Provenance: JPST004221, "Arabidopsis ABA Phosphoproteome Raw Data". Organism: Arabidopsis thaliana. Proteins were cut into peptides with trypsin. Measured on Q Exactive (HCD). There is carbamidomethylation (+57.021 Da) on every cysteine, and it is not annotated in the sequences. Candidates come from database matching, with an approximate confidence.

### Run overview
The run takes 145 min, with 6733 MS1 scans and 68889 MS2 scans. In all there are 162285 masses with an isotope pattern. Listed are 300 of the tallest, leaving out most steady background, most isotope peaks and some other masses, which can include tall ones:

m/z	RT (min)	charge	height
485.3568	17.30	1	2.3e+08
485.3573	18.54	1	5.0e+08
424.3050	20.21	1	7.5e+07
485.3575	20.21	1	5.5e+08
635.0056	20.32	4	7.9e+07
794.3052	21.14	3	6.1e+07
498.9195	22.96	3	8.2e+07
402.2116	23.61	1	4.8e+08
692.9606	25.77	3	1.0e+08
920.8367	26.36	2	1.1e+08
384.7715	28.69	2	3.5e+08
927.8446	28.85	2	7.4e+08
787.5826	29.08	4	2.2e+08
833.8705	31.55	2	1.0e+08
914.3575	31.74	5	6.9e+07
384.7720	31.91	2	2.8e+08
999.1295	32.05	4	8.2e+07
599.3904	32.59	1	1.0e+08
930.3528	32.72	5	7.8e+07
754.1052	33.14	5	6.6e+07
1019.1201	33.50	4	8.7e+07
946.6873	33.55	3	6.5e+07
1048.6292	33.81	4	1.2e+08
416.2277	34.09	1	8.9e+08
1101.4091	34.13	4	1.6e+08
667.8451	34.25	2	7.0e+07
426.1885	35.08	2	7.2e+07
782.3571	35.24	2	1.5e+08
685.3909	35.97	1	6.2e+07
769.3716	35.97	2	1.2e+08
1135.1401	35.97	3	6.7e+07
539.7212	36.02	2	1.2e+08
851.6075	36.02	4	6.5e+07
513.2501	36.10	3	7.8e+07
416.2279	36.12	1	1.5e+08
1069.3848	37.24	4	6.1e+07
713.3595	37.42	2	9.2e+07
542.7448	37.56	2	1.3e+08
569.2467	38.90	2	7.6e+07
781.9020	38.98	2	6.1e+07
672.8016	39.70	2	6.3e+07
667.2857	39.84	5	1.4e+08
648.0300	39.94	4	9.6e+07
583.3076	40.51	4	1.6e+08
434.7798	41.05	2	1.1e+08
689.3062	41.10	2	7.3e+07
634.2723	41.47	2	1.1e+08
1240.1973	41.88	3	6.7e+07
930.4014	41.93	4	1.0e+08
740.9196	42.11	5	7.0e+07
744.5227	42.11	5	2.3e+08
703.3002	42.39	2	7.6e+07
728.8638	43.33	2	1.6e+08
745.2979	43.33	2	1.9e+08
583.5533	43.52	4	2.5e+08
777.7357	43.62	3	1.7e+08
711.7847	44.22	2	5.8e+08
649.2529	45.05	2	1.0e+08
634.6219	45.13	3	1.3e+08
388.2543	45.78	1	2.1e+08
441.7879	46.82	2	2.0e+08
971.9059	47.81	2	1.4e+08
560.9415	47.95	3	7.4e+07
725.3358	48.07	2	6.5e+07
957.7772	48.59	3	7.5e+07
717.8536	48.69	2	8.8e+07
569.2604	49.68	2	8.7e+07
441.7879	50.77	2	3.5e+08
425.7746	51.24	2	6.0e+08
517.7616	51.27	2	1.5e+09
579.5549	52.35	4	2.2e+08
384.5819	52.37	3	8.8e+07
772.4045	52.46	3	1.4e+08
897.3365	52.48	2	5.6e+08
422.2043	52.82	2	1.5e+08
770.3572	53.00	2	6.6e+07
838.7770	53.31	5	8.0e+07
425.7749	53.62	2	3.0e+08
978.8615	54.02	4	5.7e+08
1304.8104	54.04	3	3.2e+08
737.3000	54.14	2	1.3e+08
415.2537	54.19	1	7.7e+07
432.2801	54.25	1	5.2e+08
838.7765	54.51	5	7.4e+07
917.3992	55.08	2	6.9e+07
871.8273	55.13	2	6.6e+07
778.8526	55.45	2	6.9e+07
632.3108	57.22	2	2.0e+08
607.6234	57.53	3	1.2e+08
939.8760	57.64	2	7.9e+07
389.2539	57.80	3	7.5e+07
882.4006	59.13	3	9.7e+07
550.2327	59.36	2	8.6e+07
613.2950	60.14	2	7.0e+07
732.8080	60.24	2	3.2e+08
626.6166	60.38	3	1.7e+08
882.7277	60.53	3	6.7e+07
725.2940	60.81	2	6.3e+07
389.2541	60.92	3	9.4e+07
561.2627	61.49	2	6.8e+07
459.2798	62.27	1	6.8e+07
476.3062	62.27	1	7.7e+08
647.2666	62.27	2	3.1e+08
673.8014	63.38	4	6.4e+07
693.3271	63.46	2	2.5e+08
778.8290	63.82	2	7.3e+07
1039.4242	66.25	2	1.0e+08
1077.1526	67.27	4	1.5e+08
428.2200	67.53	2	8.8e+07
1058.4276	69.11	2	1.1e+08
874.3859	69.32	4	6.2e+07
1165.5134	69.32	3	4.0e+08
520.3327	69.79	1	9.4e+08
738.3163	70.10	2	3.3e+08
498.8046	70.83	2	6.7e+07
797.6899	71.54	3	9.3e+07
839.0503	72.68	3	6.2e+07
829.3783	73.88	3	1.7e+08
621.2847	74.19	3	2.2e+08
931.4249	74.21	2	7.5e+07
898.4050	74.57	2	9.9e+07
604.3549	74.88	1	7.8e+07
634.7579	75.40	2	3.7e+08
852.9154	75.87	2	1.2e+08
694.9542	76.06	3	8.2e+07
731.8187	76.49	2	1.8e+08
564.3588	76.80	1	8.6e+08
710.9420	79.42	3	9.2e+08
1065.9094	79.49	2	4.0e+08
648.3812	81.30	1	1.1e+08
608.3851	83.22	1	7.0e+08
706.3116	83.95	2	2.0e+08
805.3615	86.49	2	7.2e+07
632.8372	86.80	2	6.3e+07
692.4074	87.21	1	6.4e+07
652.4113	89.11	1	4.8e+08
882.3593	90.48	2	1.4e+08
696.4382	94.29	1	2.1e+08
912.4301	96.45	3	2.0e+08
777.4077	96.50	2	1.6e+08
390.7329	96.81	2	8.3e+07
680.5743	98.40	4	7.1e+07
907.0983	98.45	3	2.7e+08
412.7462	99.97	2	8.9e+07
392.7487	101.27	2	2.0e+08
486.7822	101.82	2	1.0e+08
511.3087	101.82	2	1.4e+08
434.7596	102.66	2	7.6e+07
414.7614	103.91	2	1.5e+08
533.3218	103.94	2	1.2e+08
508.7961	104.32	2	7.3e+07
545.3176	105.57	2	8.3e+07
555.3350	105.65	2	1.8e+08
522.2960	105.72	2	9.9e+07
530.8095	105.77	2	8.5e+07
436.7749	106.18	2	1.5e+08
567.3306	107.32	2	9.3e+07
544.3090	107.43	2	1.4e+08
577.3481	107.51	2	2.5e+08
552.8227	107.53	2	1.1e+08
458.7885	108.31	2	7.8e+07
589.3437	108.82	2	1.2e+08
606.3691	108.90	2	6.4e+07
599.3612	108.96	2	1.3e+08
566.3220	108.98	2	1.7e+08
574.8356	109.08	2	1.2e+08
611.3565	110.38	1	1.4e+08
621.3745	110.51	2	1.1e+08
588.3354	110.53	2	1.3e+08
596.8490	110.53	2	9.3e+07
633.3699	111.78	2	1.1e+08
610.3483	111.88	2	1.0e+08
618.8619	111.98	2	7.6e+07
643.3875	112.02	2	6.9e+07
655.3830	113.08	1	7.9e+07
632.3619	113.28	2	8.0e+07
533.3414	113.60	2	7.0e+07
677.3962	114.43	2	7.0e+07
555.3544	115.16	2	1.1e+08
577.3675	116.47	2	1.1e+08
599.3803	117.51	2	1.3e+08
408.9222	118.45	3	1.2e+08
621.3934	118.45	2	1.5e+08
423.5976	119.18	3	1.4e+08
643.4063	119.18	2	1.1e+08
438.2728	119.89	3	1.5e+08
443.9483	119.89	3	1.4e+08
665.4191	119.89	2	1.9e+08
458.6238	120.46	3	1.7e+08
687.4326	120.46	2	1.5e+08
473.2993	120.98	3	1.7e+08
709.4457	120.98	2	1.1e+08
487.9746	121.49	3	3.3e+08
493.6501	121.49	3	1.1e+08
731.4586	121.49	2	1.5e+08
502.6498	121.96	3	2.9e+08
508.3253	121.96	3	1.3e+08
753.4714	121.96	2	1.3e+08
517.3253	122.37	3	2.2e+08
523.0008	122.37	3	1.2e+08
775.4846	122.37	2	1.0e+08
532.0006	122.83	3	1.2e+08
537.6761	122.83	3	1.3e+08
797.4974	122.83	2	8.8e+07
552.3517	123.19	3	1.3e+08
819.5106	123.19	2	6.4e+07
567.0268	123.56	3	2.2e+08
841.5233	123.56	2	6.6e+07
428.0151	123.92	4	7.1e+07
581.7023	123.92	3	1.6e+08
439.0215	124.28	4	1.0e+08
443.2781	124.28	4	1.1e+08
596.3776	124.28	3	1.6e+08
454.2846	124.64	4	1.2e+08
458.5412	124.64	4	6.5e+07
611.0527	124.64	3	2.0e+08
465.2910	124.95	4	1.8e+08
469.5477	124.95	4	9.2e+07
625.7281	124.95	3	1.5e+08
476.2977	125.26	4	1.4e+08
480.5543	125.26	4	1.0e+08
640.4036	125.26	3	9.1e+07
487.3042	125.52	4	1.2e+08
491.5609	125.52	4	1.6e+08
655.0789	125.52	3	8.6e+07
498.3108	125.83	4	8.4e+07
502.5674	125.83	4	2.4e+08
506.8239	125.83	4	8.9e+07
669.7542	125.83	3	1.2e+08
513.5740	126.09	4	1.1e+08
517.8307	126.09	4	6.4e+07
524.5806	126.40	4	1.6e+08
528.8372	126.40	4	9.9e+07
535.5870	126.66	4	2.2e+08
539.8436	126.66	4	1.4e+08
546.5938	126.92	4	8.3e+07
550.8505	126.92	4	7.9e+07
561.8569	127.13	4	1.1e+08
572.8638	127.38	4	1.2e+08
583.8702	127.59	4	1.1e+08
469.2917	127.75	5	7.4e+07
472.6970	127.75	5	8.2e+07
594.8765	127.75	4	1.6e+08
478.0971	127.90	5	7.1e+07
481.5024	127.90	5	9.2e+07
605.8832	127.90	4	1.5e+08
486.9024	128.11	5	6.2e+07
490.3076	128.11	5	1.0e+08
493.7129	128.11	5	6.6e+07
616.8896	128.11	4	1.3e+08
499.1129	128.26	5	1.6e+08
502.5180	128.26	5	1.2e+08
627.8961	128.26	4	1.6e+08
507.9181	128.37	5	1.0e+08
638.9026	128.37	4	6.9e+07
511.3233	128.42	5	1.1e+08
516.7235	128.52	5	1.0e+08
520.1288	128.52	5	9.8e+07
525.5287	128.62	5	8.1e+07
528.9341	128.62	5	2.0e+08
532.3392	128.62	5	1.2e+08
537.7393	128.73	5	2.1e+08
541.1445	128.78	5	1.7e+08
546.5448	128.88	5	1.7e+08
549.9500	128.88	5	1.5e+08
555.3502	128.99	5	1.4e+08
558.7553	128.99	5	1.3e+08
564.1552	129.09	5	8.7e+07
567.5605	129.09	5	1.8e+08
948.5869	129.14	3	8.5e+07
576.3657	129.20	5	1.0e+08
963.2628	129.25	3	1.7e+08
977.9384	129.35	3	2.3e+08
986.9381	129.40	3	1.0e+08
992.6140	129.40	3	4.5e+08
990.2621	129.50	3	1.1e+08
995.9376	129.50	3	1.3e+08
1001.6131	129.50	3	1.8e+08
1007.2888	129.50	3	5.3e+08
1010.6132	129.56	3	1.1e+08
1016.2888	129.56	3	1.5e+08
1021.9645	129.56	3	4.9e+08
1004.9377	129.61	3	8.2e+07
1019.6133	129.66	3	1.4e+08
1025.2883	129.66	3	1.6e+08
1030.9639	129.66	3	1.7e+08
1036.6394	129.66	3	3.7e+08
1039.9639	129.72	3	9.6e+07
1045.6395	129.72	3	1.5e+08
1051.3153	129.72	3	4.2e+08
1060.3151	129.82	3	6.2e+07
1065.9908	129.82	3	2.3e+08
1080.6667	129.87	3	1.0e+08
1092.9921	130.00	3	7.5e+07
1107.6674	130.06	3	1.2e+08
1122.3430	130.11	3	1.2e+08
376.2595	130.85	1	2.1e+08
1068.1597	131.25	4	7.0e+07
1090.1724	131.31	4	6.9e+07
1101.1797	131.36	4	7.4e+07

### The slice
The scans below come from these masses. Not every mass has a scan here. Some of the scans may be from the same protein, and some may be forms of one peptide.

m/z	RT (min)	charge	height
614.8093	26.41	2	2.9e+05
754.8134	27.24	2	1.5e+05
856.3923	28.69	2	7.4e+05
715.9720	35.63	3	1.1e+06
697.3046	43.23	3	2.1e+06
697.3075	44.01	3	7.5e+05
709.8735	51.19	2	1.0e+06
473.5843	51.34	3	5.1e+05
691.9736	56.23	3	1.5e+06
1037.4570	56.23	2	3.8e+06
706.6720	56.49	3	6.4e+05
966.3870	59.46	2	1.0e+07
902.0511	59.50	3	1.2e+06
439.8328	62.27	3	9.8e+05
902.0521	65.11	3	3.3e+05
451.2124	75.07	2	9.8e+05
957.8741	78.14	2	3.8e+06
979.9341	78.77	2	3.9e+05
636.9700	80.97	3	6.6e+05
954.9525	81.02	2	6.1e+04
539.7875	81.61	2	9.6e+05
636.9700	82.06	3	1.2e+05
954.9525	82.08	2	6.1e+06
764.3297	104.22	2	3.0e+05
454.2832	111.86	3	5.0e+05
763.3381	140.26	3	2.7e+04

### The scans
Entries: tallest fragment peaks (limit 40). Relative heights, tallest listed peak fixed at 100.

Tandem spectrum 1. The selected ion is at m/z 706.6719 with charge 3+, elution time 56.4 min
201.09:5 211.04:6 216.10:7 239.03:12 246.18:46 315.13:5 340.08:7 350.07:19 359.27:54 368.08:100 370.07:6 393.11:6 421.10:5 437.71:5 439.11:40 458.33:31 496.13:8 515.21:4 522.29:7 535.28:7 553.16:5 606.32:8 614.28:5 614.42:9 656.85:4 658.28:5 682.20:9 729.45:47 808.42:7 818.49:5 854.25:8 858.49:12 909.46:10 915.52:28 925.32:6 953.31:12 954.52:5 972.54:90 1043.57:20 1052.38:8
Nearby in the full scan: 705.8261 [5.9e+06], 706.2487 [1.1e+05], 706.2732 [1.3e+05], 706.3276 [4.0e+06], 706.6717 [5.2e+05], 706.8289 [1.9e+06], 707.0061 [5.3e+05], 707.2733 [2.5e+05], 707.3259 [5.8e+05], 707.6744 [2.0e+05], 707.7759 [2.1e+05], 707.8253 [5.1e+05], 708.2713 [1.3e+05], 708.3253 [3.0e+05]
Peak annotations: 535.28 y5; 606.32 y6 +A; 808.42 y8 +TT; 909.46 y9 +T; 216.10 b2 +SQ
Top hit: SQEVS[+79.9663]EEKIVTTTATTSAR
Certainty: favoured
Close rivals: S[+79.9663]QEVSEEKIVTTTATTSAR [outside chance]; SQEVSEEKIVT[+79.9663]TTATTSAR [outside chance]

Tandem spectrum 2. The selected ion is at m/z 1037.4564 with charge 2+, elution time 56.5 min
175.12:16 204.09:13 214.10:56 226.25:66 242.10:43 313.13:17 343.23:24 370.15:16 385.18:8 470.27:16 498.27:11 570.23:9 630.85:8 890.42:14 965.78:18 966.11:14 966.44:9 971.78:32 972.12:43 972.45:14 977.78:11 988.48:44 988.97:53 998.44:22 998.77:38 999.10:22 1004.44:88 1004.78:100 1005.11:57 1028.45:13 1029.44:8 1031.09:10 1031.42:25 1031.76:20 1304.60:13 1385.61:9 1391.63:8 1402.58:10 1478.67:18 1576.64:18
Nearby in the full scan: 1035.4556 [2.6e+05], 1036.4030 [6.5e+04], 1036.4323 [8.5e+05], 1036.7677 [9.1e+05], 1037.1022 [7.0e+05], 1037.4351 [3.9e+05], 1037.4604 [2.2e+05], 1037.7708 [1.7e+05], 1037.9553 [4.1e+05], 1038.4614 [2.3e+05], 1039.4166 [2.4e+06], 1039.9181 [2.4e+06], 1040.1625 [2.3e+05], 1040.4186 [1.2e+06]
Peak annotations: 175.12 y1 +R; 1402.58 y15; 1576.64 y17 +SS; 498.27 b7; 890.42 y9-H3PO4; 1304.60 y15-H3PO4; 1391.63 y16-H3PO4; 1478.67 y17-H3PO4; 470.27 a7; 988.48 prec-H3PO4^2+; 1028.45 prec-H2O^2+
Top hit: LGGGGGVSSGGGSGVGS[+79.9663]GSSNMLR
Certainty: outside chance
Close rivals: LGGGGGVSSGGGSGVGSGSS[+79.9663]NMLR [outside chance]; LGGGGGVSSGGGSGVGSGS[+79.9663]SNMLR [outside chance]

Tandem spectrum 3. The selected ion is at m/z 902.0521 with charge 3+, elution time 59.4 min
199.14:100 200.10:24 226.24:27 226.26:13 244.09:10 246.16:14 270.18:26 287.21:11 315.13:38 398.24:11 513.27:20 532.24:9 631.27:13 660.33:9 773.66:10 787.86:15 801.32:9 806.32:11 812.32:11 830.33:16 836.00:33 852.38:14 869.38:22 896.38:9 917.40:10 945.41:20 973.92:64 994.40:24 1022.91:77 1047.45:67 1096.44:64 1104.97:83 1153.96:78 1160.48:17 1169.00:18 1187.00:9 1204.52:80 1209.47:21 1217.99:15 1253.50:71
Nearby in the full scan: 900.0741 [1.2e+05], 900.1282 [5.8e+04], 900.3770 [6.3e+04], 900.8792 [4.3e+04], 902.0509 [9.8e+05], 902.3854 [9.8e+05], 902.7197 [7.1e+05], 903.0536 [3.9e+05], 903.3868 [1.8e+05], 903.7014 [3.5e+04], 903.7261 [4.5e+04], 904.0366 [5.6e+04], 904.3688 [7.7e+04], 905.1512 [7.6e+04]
Peak annotations: 246.16 y2 +AR; 532.24 y9^2+; 801.32 y13^2+; 994.40 y17^2+; 1022.91 y18^2+ +G; 1096.44 y19^2+ +F; 1153.96 y20^2+ +D; 1217.99 y21^2+ +Q; 812.32 y21^3+; 1253.50 y22^2+ +A; 836.00 y22^3+; 199.14 b2 +VV; 270.18 b3 +A; 398.24 b4 +Q; 513.27 b5 +D; 660.33 b6 +F; 917.40 y8-NH3; 631.27 y11-H3PO4^2+; 787.86 y14-H3PO4^2+; 852.38 y15-H3PO4^2+; 945.41 y17-H3PO4^2+; 973.92 y18-H3PO4^2+; 1047.45 y19-H3PO4^2+; 1104.97 y20-H3PO4^2+; 1169.00 y21-H3PO4^2+; 1209.47 y21-NH3^2+; 1204.52 y22-H3PO4^2+; 869.38 prec-H3PO4^3+; 896.38 prec-NH3^3+; 200.10 AQ internal; 244.09 QD internal; 315.13 AQD internal
Top hit: VVAQDFGGEEALEES[+79.9663]ERDSNSEAR
Certainty: uncertain
Close rivals: VVAQDFGGEEALEESERDS[+79.9663]NSEAR [outside chance]; VVAQDFGGEEALEESERDSNS[+79.9663]EAR [outside chance]

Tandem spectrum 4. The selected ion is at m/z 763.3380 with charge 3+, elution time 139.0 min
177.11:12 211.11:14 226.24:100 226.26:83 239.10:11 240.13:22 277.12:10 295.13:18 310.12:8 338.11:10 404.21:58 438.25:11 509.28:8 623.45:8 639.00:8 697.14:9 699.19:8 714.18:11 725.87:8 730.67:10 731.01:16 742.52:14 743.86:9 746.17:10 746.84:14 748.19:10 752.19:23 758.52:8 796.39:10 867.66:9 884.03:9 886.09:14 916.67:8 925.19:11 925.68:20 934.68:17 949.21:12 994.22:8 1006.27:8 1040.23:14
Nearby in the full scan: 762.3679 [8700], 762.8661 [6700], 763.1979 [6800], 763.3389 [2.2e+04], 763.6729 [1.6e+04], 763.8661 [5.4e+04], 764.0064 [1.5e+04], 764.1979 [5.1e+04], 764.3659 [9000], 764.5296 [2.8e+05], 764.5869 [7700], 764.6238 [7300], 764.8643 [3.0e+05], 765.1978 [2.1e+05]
Peak annotations: -
Top hit: unidentified

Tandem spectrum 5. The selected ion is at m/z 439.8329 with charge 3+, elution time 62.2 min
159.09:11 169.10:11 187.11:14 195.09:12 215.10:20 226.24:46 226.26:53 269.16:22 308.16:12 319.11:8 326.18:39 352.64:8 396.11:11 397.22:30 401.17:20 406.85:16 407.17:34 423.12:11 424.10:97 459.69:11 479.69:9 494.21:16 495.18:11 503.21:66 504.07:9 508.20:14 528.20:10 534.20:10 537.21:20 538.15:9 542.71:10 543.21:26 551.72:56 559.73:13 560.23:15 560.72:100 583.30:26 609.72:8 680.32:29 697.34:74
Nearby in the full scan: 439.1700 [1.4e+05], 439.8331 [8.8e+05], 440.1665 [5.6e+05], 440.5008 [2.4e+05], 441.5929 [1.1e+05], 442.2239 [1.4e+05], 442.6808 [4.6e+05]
Peak annotations: -
Top hit: no reliable match

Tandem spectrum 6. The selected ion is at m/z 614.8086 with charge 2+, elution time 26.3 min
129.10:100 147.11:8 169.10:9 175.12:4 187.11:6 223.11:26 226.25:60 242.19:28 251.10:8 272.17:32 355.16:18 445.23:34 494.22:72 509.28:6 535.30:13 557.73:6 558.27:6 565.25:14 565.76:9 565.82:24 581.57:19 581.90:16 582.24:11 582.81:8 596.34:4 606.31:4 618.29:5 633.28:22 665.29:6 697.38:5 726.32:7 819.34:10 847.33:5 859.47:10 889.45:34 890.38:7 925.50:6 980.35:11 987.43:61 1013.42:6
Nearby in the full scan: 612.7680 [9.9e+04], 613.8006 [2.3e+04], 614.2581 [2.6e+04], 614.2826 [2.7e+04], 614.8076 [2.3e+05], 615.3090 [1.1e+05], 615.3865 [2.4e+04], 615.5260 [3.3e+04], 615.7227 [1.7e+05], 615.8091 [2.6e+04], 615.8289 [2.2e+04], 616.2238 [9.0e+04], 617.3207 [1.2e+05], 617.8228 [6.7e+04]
Peak annotations: 175.12 y1 +R; 272.17 y2 +P; 633.28 y5 +PPS[+79.9663]; 819.34 y7 +GE; 890.38 y8 +A; 987.43 y9 +P; 494.22 y9^2+; 558.27 y10^2+ +K; 242.19 b2 +LK; 596.34 b6; 535.30 y5-H3PO4; 889.45 y9-H3PO4; 445.23 y9-H3PO4^2+; 509.28 y10-H3PO4^2+; 859.47 b9-H3PO4; 565.82 prec-H3PO4^2+; 169.10 PA internal; 355.16 PAGE internal
Top hit: LKPAGEPPS[+79.9663]PR
Certainty: secure

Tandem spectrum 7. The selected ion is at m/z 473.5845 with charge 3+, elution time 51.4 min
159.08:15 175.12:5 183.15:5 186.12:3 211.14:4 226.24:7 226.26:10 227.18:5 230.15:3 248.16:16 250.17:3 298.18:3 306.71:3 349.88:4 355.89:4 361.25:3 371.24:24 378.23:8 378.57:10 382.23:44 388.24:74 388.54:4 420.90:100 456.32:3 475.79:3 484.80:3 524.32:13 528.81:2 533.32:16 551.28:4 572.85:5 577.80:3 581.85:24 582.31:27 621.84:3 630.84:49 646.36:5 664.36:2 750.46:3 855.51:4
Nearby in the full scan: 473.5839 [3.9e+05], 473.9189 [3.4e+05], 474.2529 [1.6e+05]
Peak annotations: 175.12 y1 +R; 371.24 y3 +PV; 186.12 y3^2+; 250.17 y4^2+ +K; 306.71 y5^2+ +I; 388.54 y10^3+; 630.84 y11^2+ +P; 420.90 y11^3+; 159.08 b2 +SA; 855.51 y8-H3PO4; 484.80 y9-H3PO4^2+; 533.32 y10-H3PO4^2+; 581.85 y11-H3PO4^2+; 621.84 y11-H2O^2+
Top hit: SAPPLS[+79.9663]SSIKPVR
Certainty: uncertain
Close rivals: SAPPLSS[+79.9663]SIKPVR [outside chance]; SAPPLSSS[+79.9663]IKPVR [outside chance]

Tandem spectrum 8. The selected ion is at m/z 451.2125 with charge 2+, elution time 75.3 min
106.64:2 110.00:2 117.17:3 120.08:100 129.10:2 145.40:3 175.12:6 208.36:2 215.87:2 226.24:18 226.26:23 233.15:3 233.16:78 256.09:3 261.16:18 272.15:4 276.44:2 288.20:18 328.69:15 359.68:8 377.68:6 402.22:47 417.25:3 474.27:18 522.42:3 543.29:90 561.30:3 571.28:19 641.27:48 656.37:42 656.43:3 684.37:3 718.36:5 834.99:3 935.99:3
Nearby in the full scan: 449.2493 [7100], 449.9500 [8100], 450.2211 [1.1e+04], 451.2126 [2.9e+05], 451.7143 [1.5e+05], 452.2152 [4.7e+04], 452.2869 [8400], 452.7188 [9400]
Peak annotations: 175.12 y1 +R; 288.20 y2 +L; 417.25 y3 +E; 474.27 y4 +G; 641.27 y5 +S[+79.9663]; 377.68 y6^2+ +L; 261.16 b2 +FL; 543.29 y5-H3PO4; 272.15 y5-H3PO4^2+; 656.37 y6-H3PO4; 328.69 y6-H3PO4^2+; 233.16 a2; 402.22 prec-H3PO4^2+; 120.08 imm(F)
Top hit: FLS[+79.9663]GELR
Certainty: probable
Close rivals: FLS[+79.9663]GEIR [outside chance]

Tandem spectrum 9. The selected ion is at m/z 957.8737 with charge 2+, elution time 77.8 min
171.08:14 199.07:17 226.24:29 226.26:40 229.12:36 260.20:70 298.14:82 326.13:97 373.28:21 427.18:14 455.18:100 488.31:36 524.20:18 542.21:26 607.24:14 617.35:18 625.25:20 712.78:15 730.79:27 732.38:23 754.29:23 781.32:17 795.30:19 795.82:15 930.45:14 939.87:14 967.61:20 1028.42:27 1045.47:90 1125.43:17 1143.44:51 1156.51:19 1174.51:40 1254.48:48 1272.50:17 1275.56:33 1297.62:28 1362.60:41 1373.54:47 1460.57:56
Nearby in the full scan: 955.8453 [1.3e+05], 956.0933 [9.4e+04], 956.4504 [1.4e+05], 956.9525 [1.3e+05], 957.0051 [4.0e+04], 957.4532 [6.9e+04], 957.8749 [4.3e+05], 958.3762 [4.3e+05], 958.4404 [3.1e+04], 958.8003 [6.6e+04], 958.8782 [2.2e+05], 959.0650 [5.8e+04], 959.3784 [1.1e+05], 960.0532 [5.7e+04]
Peak annotations: 260.20 y2 +LK; 373.28 y3 +I; 488.31 y4 +D; 617.35 y5 +E; 732.38 y6 +D; 1028.42 y8 +S[+79.9663]E; 1143.44 y9 +D; 1272.50 y10 +E; 1373.54 y11 +T; 1460.57 y12 +S; 730.79 y12^2+; 795.30 y13^2+ +E; 326.13 b3 +[-17.0265]-QDV; 455.18 b4 +E; 542.21 b5 +S; 930.45 y8-H3PO4; 1045.47 y9-H3PO4; 1125.43 y9-H2O; 1174.51 y10-H3PO4; 1254.48 y10-H2O; 1275.56 y11-H3PO4; 1362.60 y12-H3PO4; 524.20 b5-H2O; 625.25 b6-H2O; 754.29 b7-H2O; 199.07 a2; 298.14 a3; 427.18 a4; 229.12 VE internal
Top hit: [-17.0265]-QDVESTEDS[+79.9663]EDEDILK
Certainty: secure

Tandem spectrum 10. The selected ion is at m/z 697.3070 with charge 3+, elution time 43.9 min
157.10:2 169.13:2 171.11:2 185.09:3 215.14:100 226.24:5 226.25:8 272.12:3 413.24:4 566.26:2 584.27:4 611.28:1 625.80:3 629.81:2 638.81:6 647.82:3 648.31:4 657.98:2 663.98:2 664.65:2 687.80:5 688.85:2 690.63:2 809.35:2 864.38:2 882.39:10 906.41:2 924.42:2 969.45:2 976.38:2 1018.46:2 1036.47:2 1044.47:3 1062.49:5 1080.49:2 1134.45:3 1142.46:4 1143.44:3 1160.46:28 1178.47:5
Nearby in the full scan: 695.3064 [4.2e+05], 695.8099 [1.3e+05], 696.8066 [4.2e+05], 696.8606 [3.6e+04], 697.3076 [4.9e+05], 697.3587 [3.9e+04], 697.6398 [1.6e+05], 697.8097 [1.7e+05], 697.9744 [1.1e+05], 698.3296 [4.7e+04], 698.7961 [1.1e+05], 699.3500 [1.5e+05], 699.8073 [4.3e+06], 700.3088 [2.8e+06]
Peak annotations: 924.42 y9; 1080.49 y11 +GV; 584.27 y12^2+ +S; 171.11 b2 +LG; 906.41 y9-H2O; 1062.49 y11-H2O; 969.45 b14-H3PO4; 664.65 prec-H3PO4^3+
Top hit: LGGGGGVS[+79.9663]SGGGSGVGSGSSNM[+15.9949]LR
Certainty: outside chance
Close rivals: LGGGGGVSSGGGSGVGSGSS[+79.9663]NM[+15.9949]LR [outside chance]; LGGGGGVSSGGGSGVGSGS[+79.9663]SNM[+15.9949]LR [outside chance]; LGGGGGVSSGGGSGVGS[+79.9663]GSSNM[+15.9949]LR [outside chance]

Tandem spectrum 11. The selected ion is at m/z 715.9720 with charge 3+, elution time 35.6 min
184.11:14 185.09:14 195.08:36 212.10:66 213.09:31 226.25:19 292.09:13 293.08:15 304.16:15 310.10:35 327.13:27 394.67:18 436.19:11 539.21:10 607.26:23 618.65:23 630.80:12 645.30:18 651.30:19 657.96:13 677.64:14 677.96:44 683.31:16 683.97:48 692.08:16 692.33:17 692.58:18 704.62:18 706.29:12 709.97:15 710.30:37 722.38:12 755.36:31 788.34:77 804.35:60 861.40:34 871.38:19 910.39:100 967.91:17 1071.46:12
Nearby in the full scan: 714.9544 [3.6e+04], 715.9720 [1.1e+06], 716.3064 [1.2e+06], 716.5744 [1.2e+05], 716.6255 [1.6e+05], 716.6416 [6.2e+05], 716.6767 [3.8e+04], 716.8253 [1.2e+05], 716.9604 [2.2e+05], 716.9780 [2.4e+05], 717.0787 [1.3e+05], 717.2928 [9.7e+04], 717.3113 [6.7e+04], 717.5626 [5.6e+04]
Peak annotations: 304.16 y2 +ER; 788.34 y6; 394.67 y6^2+; 706.29 y11^2+; 804.35 y13^2+ +PV; 910.39 y15^2+ +PD; 607.26 y15^3+; 967.91 y16^2+ +D; 677.96 y17^3+ +P; 212.10 b2 +NP; 327.13 b3 +D; 539.21 b5 +PD; 871.38 y7-H3PO4; 436.19 y7-H3PO4^2+; 1071.46 y9-H3PO4; 755.36 y13-H3PO4^2+; 861.40 y15-H3PO4^2+; 195.08 b2-NH3; 310.10 b3-NH3; 630.80 b12-H3PO4^2+; 184.11 a2; 683.31 prec-H3PO4^3+; 709.97 prec-H2O^3+; 710.30 prec-NH3^3+; 185.09 PD-CO internal; 213.09 PD internal
Top hit: NPDPDPVNKAET[+79.9663]PEEEER
Certainty: probable

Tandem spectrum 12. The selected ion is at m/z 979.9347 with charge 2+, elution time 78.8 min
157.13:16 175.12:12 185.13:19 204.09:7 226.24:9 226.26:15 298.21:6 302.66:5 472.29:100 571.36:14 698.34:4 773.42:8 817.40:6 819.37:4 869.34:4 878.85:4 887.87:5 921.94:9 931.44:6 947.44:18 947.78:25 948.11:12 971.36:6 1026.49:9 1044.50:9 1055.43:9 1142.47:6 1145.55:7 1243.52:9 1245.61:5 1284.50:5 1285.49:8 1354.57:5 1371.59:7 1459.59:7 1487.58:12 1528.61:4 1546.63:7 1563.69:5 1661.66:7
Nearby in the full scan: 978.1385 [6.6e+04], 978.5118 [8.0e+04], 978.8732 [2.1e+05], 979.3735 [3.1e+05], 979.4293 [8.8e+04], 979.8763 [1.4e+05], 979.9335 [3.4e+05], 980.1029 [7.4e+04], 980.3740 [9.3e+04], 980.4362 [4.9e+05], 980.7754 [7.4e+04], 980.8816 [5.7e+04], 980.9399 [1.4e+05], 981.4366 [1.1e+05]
Peak annotations: 175.12 y1 +R; 472.29 y4 +PSL; 571.36 y5 +V; 773.42 y7 +SD; 1055.43 y9 +S[+79.9663]D; 1142.47 y10 +S; 1243.52 y11 +T; 1459.59 y13 +SE; 1546.63 y14 +S; 1661.66 y15 +D; 887.87 y16^2+ +L; 185.13 b2 +AI; 298.21 b3 +L; 817.40 b8; 1487.58 b14; 1044.50 y10-H3PO4; 1145.55 y11-H3PO4; 1528.61 y14-H2O; 1563.69 y15-H3PO4; 698.34 b7-H2O; 157.13 a2
Top hit: AILDSSETSS[+79.9663]DSDVPSLR
Certainty: favoured
Close rivals: AILDSSETS[+79.9663]SDSDVPSLR [outside chance]

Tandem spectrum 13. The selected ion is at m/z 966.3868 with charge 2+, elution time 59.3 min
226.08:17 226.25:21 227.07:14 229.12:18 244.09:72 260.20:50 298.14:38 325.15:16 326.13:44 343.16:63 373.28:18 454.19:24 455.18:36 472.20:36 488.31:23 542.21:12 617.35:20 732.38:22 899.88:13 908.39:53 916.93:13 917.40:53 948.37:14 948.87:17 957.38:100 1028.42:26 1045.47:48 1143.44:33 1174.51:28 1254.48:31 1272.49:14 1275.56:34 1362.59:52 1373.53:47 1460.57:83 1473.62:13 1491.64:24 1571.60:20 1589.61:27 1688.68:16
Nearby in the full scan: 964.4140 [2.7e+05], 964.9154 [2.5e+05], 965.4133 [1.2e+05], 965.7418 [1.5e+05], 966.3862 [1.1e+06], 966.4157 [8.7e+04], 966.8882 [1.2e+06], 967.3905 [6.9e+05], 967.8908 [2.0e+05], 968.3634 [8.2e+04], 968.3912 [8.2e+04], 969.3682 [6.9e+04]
Compared with scan 9, the neutral mass is about 17.03 Da heavier. Shared peaks include that scan's y4, y5, y6, y8, y9, y10, y11 and y12. Shifted by that mass: scan 9's b3 to 343.16, b4 to 472.20.
Peak annotations: 260.20 y2 +LK; 373.28 y3 +I; 488.31 y4 +D; 617.35 y5 +E; 732.38 y6 +D; 1028.42 y8 +S[+79.9663]E; 1143.44 y9 +D; 1272.49 y10 +E; 1373.53 y11 +T; 1460.57 y12 +S; 1589.61 y13 +E; 1688.68 y14 +V; 244.09 b2 +QD; 343.16 b3 +V; 472.20 b4 +E; 1045.47 y9-H3PO4; 1174.51 y10-H3PO4; 1254.48 y10-H2O; 1275.56 y11-H3PO4; 1362.59 y12-H3PO4; 1491.64 y13-H3PO4; 1571.60 y13-H2O; 226.08 b2-H2O; 227.07 b2-NH3; 325.15 b3-H2O; 326.13 b3-NH3; 454.19 b4-H2O; 455.18 b4-NH3; 542.21 b5-NH3; 917.40 prec-H3PO4^2+; 957.38 prec-H2O^2+; 229.12 VE internal
Top hit: QDVESTEDS[+79.9663]EDEDILK
Certainty: secure

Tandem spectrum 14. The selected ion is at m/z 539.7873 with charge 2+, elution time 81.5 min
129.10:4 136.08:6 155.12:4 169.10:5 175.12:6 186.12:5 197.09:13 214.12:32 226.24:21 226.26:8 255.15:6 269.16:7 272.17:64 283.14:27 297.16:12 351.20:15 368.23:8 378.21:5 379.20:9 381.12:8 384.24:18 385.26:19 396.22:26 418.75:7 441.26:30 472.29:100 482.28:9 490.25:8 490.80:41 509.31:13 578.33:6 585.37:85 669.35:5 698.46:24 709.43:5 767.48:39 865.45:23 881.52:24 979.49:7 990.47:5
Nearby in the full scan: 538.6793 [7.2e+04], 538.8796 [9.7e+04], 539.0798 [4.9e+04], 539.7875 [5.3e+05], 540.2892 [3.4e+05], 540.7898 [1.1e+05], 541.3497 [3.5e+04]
Peak annotations: 175.12 y1 +R; 272.17 y2 +P; 385.26 y3 +I; 472.29 y4 +S; 585.37 y5 +L; 698.46 y6 +L; 865.45 y7 +S[+79.9663]; 979.49 y8 +N; 490.25 y8^2+; 214.12 b2 +VN; 381.12 b3 +S[+79.9663]; 255.15 y2-NH3; 368.23 y3-NH3; 767.48 y7-H3PO4; 384.24 y7-H3PO4^2+; 881.52 y8-H3PO4; 441.26 y8-H3PO4^2+; 197.09 b2-NH3; 283.14 b3-H3PO4; 396.22 b4-H3PO4; 509.31 b5-H3PO4; 709.43 b7-H3PO4; 186.12 a2; 490.80 prec-H3PO4^2+
Top hit: VNS[+79.9663]LLSIPR
Certainty: secure

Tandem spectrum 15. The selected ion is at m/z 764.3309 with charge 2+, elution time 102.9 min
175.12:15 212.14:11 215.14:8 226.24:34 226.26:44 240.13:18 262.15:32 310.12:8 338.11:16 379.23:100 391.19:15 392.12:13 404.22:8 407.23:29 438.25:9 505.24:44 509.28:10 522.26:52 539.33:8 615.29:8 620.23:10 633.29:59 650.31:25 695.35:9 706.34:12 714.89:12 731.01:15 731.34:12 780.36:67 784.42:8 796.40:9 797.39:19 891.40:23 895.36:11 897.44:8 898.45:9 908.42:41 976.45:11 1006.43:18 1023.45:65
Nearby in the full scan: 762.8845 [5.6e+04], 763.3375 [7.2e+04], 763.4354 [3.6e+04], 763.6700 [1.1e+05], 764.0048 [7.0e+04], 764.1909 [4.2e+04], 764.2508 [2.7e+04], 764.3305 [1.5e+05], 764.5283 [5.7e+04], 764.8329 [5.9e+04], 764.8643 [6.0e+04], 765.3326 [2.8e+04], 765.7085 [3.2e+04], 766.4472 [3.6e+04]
Peak annotations: 175.12 y1 +R; 262.15 y2 +S; 391.19 y3 +E; 505.24 y4 +N; 633.29 y5 +Q; 780.36 y6 +F; 908.42 y7 +Q; 1023.45 y8 +D; 392.12 b3 +[-17.0265]-QLS[+79.9663]; 620.23 b5 +LD; 895.36 b7 +QF; 615.29 y5-H2O; 891.40 y7-NH3; 1006.43 y8-NH3; 407.23 b4-H3PO4; 522.26 b5-H3PO4; 650.31 b6-H3PO4; 797.39 b7-H3PO4
Top hit: [-17.0265]-QLS[+79.9663]LDQFQNESR
Certainty: secure

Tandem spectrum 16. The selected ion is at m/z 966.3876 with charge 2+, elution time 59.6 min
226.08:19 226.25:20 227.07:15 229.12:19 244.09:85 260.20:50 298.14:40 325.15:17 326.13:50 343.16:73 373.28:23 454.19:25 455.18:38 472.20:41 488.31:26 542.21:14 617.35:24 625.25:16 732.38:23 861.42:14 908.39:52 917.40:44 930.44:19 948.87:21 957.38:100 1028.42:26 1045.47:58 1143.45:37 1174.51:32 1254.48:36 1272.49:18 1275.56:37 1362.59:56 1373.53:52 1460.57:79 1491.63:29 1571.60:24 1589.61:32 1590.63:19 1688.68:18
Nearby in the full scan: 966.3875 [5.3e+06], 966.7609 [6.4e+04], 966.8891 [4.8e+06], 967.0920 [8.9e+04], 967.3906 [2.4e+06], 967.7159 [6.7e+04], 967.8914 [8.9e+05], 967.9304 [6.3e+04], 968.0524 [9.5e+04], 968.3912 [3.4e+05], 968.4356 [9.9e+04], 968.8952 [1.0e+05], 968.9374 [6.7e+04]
Same precursor as scan 13 and at about the same time. Shared peaks include that scan's y6, y8, y9, y10, y11, y12, y13 and y14.
Peak annotations: 260.20 y2 +LK; 373.28 y3 +I; 488.31 y4 +D; 617.35 y5 +E; 732.38 y6 +D; 861.42 y7 +E; 1028.42 y8 +S[+79.9663]; 1143.45 y9 +D; 1272.49 y10 +E; 1373.53 y11 +T; 1460.57 y12 +S; 1589.61 y13 +E; 1688.68 y14 +V; 244.09 b2 +QD; 343.16 b3 +V; 472.20 b4 +E; 930.44 y8-H3PO4; 1045.47 y9-H3PO4; 1174.51 y10-H3PO4; 1254.48 y10-H2O; 1275.56 y11-H3PO4; 1362.59 y12-H3PO4; 1491.63 y13-H3PO4; 1571.60 y13-H2O; 226.08 b2-H2O; 227.07 b2-NH3; 325.15 b3-H2O; 326.13 b3-NH3; 454.19 b4-H2O; 455.18 b4-NH3; 542.21 b5-NH3; 917.40 prec-H3PO4^2+; 957.38 prec-H2O^2+; 229.12 VE internal
Top hit: QDVESTEDS[+79.9663]EDEDILK
Certainty: secure

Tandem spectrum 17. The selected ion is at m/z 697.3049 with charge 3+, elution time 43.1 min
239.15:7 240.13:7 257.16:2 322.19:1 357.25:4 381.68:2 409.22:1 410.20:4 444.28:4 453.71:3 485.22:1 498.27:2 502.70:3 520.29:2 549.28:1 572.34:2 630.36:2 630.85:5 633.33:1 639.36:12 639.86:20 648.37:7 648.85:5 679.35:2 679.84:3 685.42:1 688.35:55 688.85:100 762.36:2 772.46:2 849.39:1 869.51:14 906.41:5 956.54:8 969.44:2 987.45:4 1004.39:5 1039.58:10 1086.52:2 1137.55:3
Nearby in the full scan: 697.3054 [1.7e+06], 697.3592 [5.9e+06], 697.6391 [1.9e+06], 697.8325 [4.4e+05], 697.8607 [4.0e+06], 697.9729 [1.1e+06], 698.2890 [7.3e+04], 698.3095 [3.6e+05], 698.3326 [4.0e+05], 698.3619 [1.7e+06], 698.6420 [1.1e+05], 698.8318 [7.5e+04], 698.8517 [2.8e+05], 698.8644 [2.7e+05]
Peak annotations: 549.28 y4; 1004.39 y9; 502.70 y9^2+; 498.27 b7; 987.45 b14; 1086.52 b15 +V; 762.36 y7-H3PO4; 381.68 y7-H3PO4^2+; 849.39 y8-H3PO4; 906.41 y9-H3PO4; 453.71 y9-H3PO4^2+; 969.44 b14-H2O
Top hit: LGGGGGVSSGGGSGVGSGS[+79.9663]SNM[+15.9949]LR
Certainty: uncertain
Close rivals: LGGGGGVSSGGGSGVGSGSS[+79.9663]NM[+15.9949]LR [outside chance]; LGGGGGVSSGGGSGVGS[+79.9663]GSSNM[+15.9949]LR [outside chance]

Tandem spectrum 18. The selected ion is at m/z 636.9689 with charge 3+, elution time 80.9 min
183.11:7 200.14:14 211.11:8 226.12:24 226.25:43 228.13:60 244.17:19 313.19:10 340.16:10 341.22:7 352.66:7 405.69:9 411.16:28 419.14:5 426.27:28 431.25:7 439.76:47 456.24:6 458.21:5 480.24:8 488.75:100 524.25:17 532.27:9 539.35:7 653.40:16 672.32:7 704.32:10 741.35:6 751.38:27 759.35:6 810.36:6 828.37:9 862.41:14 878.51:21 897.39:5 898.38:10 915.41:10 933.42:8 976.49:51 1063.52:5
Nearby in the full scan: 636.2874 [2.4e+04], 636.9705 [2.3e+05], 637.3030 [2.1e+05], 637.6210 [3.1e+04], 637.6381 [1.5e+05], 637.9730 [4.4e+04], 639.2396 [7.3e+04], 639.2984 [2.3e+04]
Peak annotations: 244.17 y2 +PK; 411.16 y3 +S[+79.9663]; 524.25 y4 +I; 751.38 y6 +NI; 976.49 y8 +PQ; 488.75 y8^2+; 1063.52 y9 +S; 532.27 y9^2+; 228.13 b2 +LN; 341.22 b3 +I; 456.24 b4 +D; 672.32 b6 +TD; 759.35 b7 +S; 933.42 b9 +SS; 313.19 y3-H3PO4; 426.27 y4-H3PO4; 539.35 y5-H3PO4; 653.40 y6-H3PO4; 862.41 y7-NH3; 878.51 y8-H3PO4; 439.76 y8-H3PO4^2+; 480.24 y8-NH3^2+; 211.11 b2-NH3; 741.35 b7-H2O; 828.37 b8-H2O; 915.41 b9-H2O; 200.14 a2; 226.12 PQ internal; 340.16 PQN internal; 419.14 DTDS internal
Top hit: LNIDTDSSSPQNIIS[+79.9663]PK
Certainty: secure

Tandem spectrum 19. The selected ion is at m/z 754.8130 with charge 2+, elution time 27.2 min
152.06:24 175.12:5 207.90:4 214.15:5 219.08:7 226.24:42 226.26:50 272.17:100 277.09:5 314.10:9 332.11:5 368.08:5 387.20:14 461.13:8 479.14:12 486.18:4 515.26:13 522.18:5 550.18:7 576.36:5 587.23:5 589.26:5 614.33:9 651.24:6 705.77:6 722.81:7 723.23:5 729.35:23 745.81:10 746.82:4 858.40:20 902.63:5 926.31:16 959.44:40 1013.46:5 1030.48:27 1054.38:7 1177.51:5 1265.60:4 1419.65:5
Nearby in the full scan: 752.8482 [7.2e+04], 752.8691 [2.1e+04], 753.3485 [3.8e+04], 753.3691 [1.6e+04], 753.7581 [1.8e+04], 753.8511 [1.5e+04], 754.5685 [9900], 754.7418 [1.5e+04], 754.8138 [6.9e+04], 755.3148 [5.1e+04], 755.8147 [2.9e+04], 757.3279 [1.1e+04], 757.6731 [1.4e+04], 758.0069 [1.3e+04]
Peak annotations: 175.12 y1 +R; 272.17 y2 +P; 387.20 y3 +D; 515.26 y4 +Q; 614.33 y5 +V; 729.35 y6 +D; 858.40 y7 +E; 959.44 y8 +T; 1030.48 y9 +A; 1177.51 y10 +M[+15.9949]; 589.26 y10^2+; 332.11 b3 +DSE; 479.14 b4 +M[+15.9949]; 550.18 b5 +A; 651.24 b6 +T; 314.10 b3-H2O; 461.13 b4-H2O; 486.18 b5-CH4SO; 587.23 b6-CH4SO; 722.81 prec-CH4SO^2+; 745.81 prec-H2O^2+; 219.08 M[+15.9949]A internal; 277.09 EM[+15.9949] internal
Top hit: DSEM[+15.9949]ATEDVQDPR
Certainty: secure

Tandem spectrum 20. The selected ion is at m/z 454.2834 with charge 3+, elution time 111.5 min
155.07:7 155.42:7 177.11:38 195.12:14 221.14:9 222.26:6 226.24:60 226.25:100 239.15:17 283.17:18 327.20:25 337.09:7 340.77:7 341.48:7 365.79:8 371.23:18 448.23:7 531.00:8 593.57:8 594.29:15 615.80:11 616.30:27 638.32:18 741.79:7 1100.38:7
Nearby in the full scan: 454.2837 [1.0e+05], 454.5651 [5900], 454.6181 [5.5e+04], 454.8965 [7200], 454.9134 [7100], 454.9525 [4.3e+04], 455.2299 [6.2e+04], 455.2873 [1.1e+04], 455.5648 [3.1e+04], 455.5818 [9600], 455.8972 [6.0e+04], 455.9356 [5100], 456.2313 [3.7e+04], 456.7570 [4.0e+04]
Peak annotations: -
Top hit: none found

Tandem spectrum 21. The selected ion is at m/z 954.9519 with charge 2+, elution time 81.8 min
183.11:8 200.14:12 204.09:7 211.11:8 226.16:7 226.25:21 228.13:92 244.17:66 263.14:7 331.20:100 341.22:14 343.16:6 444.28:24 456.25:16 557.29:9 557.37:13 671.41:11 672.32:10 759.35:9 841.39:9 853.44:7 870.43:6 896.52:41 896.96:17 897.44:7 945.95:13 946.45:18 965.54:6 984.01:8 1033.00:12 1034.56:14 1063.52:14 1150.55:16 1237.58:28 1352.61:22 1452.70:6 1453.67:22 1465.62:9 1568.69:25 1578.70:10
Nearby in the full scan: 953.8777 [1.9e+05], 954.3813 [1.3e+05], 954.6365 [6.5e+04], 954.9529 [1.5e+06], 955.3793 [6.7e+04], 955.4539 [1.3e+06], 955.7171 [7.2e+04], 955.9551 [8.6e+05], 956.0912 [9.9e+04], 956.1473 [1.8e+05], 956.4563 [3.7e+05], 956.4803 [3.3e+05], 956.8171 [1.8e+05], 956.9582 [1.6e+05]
Same neutral mass as scan 18, at another charge. A modification may sit on another residue here, which would move the fragments between the two sites. Recurring here: scan 18's b2, b3, b4, b6, b7, y2 and y9.
Peak annotations: 244.17 y2 +PK; 331.20 y3 +S; 444.28 y4 +I; 557.37 y5 +I; 671.41 y6 +N; 896.52 y8 +PQ; 1063.52 y9 +S[+79.9663]; 1150.55 y10 +S; 1237.58 y11 +S; 1352.61 y12 +D; 1453.67 y13 +T; 1568.69 y14 +D; 841.39 y15^2+ +I; 228.13 b2 +LN; 341.22 b3 +I; 456.25 b4 +D; 557.29 b5 +T; 672.32 b6 +D; 759.35 b7 +S; 1465.62 b13; 1578.70 b14 +I; 226.16 y2-H2O; 965.54 y9-H3PO4; 211.11 b2-NH3; 200.14 a2; 945.95 prec-H2O^2+; 946.45 prec-NH3^2+; 343.16 NID internal
Top hit: LNIDTDSSS[+79.9663]PQNIISPK
Certainty: secure

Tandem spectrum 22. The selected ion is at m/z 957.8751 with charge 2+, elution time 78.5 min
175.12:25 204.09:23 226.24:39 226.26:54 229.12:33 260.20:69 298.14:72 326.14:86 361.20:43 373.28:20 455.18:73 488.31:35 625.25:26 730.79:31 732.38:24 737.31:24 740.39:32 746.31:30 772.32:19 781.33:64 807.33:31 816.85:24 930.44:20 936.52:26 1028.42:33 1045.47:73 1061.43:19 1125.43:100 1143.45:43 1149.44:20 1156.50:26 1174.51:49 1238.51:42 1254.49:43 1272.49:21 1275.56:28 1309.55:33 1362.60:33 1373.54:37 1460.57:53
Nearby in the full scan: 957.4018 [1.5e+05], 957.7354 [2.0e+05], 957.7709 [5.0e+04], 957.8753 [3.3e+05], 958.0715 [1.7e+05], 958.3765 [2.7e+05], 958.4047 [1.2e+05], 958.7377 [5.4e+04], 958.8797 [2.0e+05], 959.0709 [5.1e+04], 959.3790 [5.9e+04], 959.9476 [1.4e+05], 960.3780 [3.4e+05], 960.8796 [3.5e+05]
The same precursor as scan 9. The peaks in common include that scan's y4, y6, y8, y9, y10, y11, y12 and y12^2+.
Peak annotations: 260.20 y2 +LK; 373.28 y3 +I; 488.31 y4 +D; 732.38 y6 +DE; 1028.42 y8 +S[+79.9663]E; 1143.45 y9 +D; 1272.49 y10 +E; 1373.54 y11 +T; 1460.57 y12 +S; 730.79 y12^2+; 326.14 b3 +[-17.0265]-QDV; 455.18 b4 +E; 930.44 y8-H3PO4; 1045.47 y9-H3PO4; 1125.43 y9-H2O; 1174.51 y10-H3PO4; 1254.49 y10-H2O; 1275.56 y11-H3PO4; 1362.60 y12-H3PO4; 625.25 b6-H2O; 298.14 a3; 229.12 VE internal
Top hit: [-17.0265]-QDVESTEDS[+79.9663]EDEDILK
Certainty: secure

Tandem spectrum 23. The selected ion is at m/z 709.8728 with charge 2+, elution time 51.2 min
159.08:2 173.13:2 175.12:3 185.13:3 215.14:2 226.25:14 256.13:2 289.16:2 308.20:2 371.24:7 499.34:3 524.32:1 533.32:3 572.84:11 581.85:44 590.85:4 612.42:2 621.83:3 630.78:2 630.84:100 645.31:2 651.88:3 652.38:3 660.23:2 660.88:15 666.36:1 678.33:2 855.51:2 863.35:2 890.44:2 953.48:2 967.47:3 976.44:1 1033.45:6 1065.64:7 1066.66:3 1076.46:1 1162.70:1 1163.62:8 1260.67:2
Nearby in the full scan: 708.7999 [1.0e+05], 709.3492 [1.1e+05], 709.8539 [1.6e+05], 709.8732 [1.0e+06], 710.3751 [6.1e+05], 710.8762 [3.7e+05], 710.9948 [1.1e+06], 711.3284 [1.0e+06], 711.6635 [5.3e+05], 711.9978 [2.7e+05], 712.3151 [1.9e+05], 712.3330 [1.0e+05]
Peak annotations: 175.12 y1 +R; 371.24 y3 +PV; 499.34 y4 +K; 612.42 y5 +I; 953.48 y8 +S[+79.9663]SS; 1163.62 y10 +PL; 1260.67 y11 +P; 630.84 y11^2+; 666.36 y12^2+ +A; 159.08 b2 +SA; 256.13 b3 +P; 855.51 y8-H3PO4; 1065.64 y10-H3PO4; 533.32 y10-H3PO4^2+; 1162.70 y11-H3PO4; 581.85 y11-H3PO4^2+; 621.83 y11-H2O^2+; 660.88 prec-H3PO4^2+; 308.20 PPL internal
Top hit: SAPPLS[+79.9663]SSIKPVR
Certainty: uncertain
Close rivals: SAPPLSS[+79.9663]SIKPVR [outside chance]; SAPPLSSS[+79.9663]IKPVR [outside chance]

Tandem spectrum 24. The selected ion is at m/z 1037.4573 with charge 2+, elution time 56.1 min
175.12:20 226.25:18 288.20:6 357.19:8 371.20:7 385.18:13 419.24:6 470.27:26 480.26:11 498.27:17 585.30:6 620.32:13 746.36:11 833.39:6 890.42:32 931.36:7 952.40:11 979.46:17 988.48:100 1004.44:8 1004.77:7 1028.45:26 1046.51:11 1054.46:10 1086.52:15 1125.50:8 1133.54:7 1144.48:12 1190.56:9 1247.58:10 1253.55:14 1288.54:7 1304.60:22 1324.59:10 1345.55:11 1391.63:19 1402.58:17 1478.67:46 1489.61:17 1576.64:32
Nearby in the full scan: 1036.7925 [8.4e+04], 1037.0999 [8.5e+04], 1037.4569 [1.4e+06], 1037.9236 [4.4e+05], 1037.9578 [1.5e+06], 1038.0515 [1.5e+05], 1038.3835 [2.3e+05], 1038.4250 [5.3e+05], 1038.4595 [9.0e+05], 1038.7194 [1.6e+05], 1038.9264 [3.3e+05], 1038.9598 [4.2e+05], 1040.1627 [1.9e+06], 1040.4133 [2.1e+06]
Peak annotations: 175.12 y1 +R; 288.20 y2 +L; 419.24 y3 +M; 620.32 y5 +SN; 931.36 y8 +SGS[+79.9663]; 1144.48 y11 +GVG; 1288.54 y13 +GS; 1345.55 y14 +G; 1402.58 y15 +G; 1489.61 y16 +S; 1576.64 y17 +S; 952.40 y22^2+; 498.27 b7; 585.30 b8 +S; 1086.52 b15; 746.36 y7-H3PO4; 833.39 y8-H3PO4; 890.42 y9-H3PO4; 1046.51 y11-H3PO4; 1133.54 y12-H3PO4; 1190.56 y13-H3PO4; 1247.58 y14-H3PO4; 1304.60 y15-H3PO4; 1391.63 y16-H3PO4; 1478.67 y17-H3PO4; 480.26 b7-H2O; 470.27 a7; 1028.45 prec-H2O^2+
Top hit: LGGGGGVSSGGGSGVGSGS[+79.9663]SNMLR
Certainty: probable
Close rivals: LGGGGGVSSGGGSGVGS[+79.9663]GSSNMLR [outside chance]; LGGGGGVSSGGGSGVGSGSS[+79.9663]NMLR [outside chance]

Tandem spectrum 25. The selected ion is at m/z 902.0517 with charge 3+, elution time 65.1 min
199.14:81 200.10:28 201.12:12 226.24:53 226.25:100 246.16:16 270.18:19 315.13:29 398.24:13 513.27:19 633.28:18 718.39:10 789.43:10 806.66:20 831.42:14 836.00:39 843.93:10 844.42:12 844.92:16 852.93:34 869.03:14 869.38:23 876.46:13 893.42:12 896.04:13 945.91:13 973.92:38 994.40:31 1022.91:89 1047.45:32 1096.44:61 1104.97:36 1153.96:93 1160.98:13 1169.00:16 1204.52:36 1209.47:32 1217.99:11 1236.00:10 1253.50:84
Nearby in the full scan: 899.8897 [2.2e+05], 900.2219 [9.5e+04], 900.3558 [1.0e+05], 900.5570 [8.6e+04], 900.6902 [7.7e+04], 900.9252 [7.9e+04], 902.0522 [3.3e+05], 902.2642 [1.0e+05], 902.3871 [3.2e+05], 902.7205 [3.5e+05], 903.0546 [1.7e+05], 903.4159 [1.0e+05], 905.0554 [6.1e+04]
Peak annotations: 246.16 y2 +AR; 994.40 y17^2+; 1022.91 y18^2+ +G; 1096.44 y19^2+ +F; 1153.96 y20^2+ +D; 1217.99 y21^2+ +Q; 1253.50 y22^2+ +A; 836.00 y22^3+; 869.03 y23^3+ +V; 199.14 b2 +VV; 270.18 b3 +A; 398.24 b4 +Q; 513.27 b5 +D; 973.92 y18-H3PO4^2+; 1047.45 y19-H3PO4^2+; 1104.97 y20-H3PO4^2+; 1169.00 y21-H3PO4^2+; 1209.47 y21-NH3^2+; 1204.52 y22-H3PO4^2+; 896.04 prec-H2O^3+; 200.10 AQ internal; 315.13 AQD internal
Top hit: VVAQDFGGEEALEESERDS[+79.9663]NSEAR
Certainty: outside chance
Close rivals: VVAQDFGGEEALEESERDSNS[+79.9663]EAR [outside chance]; VVAQDFGGEEALEES[+79.9663]ERDSNSEAR [outside chance]

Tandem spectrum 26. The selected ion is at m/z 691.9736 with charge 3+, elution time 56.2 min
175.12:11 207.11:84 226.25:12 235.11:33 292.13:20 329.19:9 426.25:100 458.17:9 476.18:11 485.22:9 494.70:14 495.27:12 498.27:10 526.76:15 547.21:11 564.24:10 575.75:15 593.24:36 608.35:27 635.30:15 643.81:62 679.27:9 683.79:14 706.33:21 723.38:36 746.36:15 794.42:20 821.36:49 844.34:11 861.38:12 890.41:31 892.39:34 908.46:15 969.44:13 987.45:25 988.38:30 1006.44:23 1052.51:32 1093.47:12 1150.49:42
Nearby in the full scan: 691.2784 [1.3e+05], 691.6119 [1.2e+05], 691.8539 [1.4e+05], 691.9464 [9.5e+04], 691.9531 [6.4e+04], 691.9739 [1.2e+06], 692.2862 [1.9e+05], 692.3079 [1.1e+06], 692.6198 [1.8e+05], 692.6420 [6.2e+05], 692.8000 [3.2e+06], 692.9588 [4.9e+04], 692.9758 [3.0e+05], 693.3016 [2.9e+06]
Peak annotations: 175.12 y1 +R; 844.34 y7; 988.38 y9 +GS; 494.70 y9^2+; 498.27 b7; 987.45 b14; 746.36 y7-H3PO4; 890.41 y9-H3PO4; 969.44 b14-H2O
Top hit: LGGGGGVSSGGGSGVGSGSS[+79.9663]NMLR
Certainty: uncertain
Close rivals: LGGGGGVSSGGGSGVGSGS[+79.9663]SNMLR [outside chance]

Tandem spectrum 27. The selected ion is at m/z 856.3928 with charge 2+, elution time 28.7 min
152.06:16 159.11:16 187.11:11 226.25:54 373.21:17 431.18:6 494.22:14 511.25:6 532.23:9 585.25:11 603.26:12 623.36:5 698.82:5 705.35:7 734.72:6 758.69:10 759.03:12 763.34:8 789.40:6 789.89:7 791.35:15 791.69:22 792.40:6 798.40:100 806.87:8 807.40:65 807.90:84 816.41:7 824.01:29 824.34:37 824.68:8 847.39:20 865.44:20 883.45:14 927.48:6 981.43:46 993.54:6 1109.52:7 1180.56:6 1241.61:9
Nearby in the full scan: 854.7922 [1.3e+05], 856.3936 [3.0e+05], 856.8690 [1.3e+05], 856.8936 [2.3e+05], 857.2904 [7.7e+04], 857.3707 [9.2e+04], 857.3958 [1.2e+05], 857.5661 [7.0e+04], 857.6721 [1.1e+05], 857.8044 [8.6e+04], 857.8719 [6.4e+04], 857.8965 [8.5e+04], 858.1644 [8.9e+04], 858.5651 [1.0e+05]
Peak annotations: 373.21 y3 +PEK; 981.43 y9; 1109.52 y10 +K; 1180.56 y11 +A; 698.82 y13^2+ +DT; 763.34 y14^2+ +E; 187.11 b2 +SV; 431.18 b4 +ED; 532.23 b5 +T; 603.26 b6 +A; 927.48 b9 +KPV; 883.45 y9-H3PO4; 585.25 b6-H2O; 1241.61 b13-H3PO4; 159.11 a2; 807.40 prec-H3PO4^2+; 847.39 prec-H2O^2+
Top hit: SVEDTAKPVSASS[+79.9663]PEK
Certainty: uncertain
Close rivals: SVEDTAKPVS[+79.9663]ASSPEK [outside chance]; SVEDTAKPVSAS[+79.9663]SPEK [outside chance]

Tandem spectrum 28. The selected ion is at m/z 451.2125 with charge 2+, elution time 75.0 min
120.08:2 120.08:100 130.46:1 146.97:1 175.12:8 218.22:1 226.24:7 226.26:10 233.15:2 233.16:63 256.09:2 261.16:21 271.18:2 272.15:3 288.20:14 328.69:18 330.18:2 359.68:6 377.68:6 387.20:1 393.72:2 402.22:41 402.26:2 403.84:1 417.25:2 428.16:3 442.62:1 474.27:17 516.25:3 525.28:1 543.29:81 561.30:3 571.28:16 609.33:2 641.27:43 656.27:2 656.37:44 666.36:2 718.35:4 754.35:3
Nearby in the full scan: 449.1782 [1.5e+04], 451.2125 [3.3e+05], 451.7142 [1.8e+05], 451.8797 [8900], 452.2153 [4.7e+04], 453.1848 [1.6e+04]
The same precursor as scan 8 and at about the same time. Shared peaks include that scan's b2, y1, y2, y3, y4, y5 and y6^2+.
Peak annotations: 175.12 y1 +R; 288.20 y2 +L; 417.25 y3 +E; 474.27 y4 +G; 641.27 y5 +S[+79.9663]; 754.35 y6 +L; 377.68 y6^2+; 261.16 b2 +FL; 428.16 b3 +S[+79.9663]; 271.18 y2-NH3; 543.29 y5-H3PO4; 272.15 y5-H3PO4^2+; 656.37 y6-H3PO4; 328.69 y6-H3PO4^2+; 330.18 b3-H3PO4; 387.20 b4-H3PO4; 516.25 b5-H3PO4; 233.16 a2; 402.22 prec-H3PO4^2+; 120.08 imm(F)
Top hit: FLS[+79.9663]GELR
Certainty: probable
Close rivals: FLS[+79.9663]GEIR [outside chance]

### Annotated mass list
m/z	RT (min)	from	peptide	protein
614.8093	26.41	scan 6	LKPAGEPPS[+79.9663]PR	BSL1
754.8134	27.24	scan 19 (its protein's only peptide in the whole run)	DSEM[+15.9949]ATEDVQDPR	APT1 (rests on one peptide)
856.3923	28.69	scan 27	SVEDTAKPVSASS[+79.9663]PEK (site uncertain)	Uncharacterized protein (A0A384L213)
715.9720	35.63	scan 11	NPDPDPVNKAET[+79.9663]PEEEER	T2O9.90
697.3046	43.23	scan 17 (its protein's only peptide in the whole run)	LGGGGGVSSGGGSGVGSGS[+79.9663]SNM[+15.9949]LR (site uncertain)	Protein transport protein Sec61 subunit beta (A0A178UKY9) (rests on one peptide)
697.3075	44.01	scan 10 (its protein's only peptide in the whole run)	LGGGGGVS[+79.9663]SGGGSGVGSGSSNM[+15.9949]LR (only a guess)	Protein transport protein Sec61 subunit beta (A0A178UKY9), if the peptide is right (rests on one peptide)
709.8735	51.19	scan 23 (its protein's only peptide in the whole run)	SAPPLS[+79.9663]SSIKPVR (site uncertain)	MNA5.17 (rests on one peptide)
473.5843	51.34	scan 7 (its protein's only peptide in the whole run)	SAPPLS[+79.9663]SSIKPVR (site uncertain)	MNA5.17 (rests on one peptide)
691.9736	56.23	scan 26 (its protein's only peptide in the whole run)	LGGGGGVSSGGGSGVGSGSS[+79.9663]NMLR (only a guess)	Protein transport protein Sec61 subunit beta (A0A178UKY9), if the peptide is right (rests on one peptide)
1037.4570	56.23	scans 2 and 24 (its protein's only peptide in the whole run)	LGGGGGVSSGGGSGVGSGS[+79.9663]SNMLR (site uncertain)	Protein transport protein Sec61 subunit beta (A0A178UKY9) (rests on one peptide)
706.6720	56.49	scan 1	SQEVS[+79.9663]EEKIVTTTATTSAR (site uncertain)	T2O9.90
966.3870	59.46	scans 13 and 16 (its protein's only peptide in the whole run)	QDVESTEDS[+79.9663]EDEDILK	CAMTA4 (rests on one peptide)
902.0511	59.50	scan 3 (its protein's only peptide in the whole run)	VVAQDFGGEEALEES[+79.9663]ERDSNSEAR (site uncertain)	non-specific serine/threonine protein kinase (A0A654FCV0) (rests on one peptide)
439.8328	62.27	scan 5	unknown	-
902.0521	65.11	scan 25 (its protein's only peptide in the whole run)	VVAQDFGGEEALEESERDS[+79.9663]NSEAR (site uncertain)	non-specific serine/threonine protein kinase (A0A654FCV0) (rests on one peptide)
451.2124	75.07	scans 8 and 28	FLS[+79.9663]GELR	At1g79630
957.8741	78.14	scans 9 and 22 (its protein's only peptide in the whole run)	[-17.0265]-QDVESTEDS[+79.9663]EDEDILK	CAMTA4 (rests on one peptide)
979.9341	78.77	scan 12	AILDSSETSS[+79.9663]DSDVPSLR (site uncertain)	Uncharacterized protein (A0A384L213)
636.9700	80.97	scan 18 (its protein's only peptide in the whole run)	LNIDTDSSSPQNIIS[+79.9663]PK	hypothetical protein (A0A7G2EWY9) (rests on one peptide)
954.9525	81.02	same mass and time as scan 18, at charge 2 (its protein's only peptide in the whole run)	LNIDTDSSSPQNIIS[+79.9663]PK	hypothetical protein (A0A7G2EWY9) (rests on one peptide)
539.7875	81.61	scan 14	VNS[+79.9663]LLSIPR	At1g79630 (or a close relative)
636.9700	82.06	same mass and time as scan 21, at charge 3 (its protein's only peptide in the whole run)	LNIDTDSSS[+79.9663]PQNIISPK	hypothetical protein (A0A7G2EWY9) (rests on one peptide)
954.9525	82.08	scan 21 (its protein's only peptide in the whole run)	LNIDTDSSS[+79.9663]PQNIISPK	hypothetical protein (A0A7G2EWY9) (rests on one peptide)
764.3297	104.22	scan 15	[-17.0265]-QLS[+79.9663]LDQFQNESR	BSL1
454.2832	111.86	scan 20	unknown	-
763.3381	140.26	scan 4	unknown	-

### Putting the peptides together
- Scans 1 and 11: 2 peptides of Uncharacterized protein T2O9.90 (T2O9.90, Q9M1D2). These scans cover residues 239-256 and 456-474 of its 644 residues.
- Scans 6 and 15: 2 peptides of Serine/threonine-protein phosphatase BSL1 (BSL1, Q8L7U5). These scans cover residues 89-99 and 489-500 of its 881 residues.
- Scans 8, 14 and 28: 2 peptides of Probable protein phosphatase 2C 18 (At1g79630, Q8RXZ4). These scans cover residues 481-496 of its 504 residues. 1 of the peptides could also come from a close relative.
- Scans 12 and 27: 2 peptides of Uncharacterized protein (At3g61670, A0A384L213). These scans cover residues 53-86 of its 790 residues.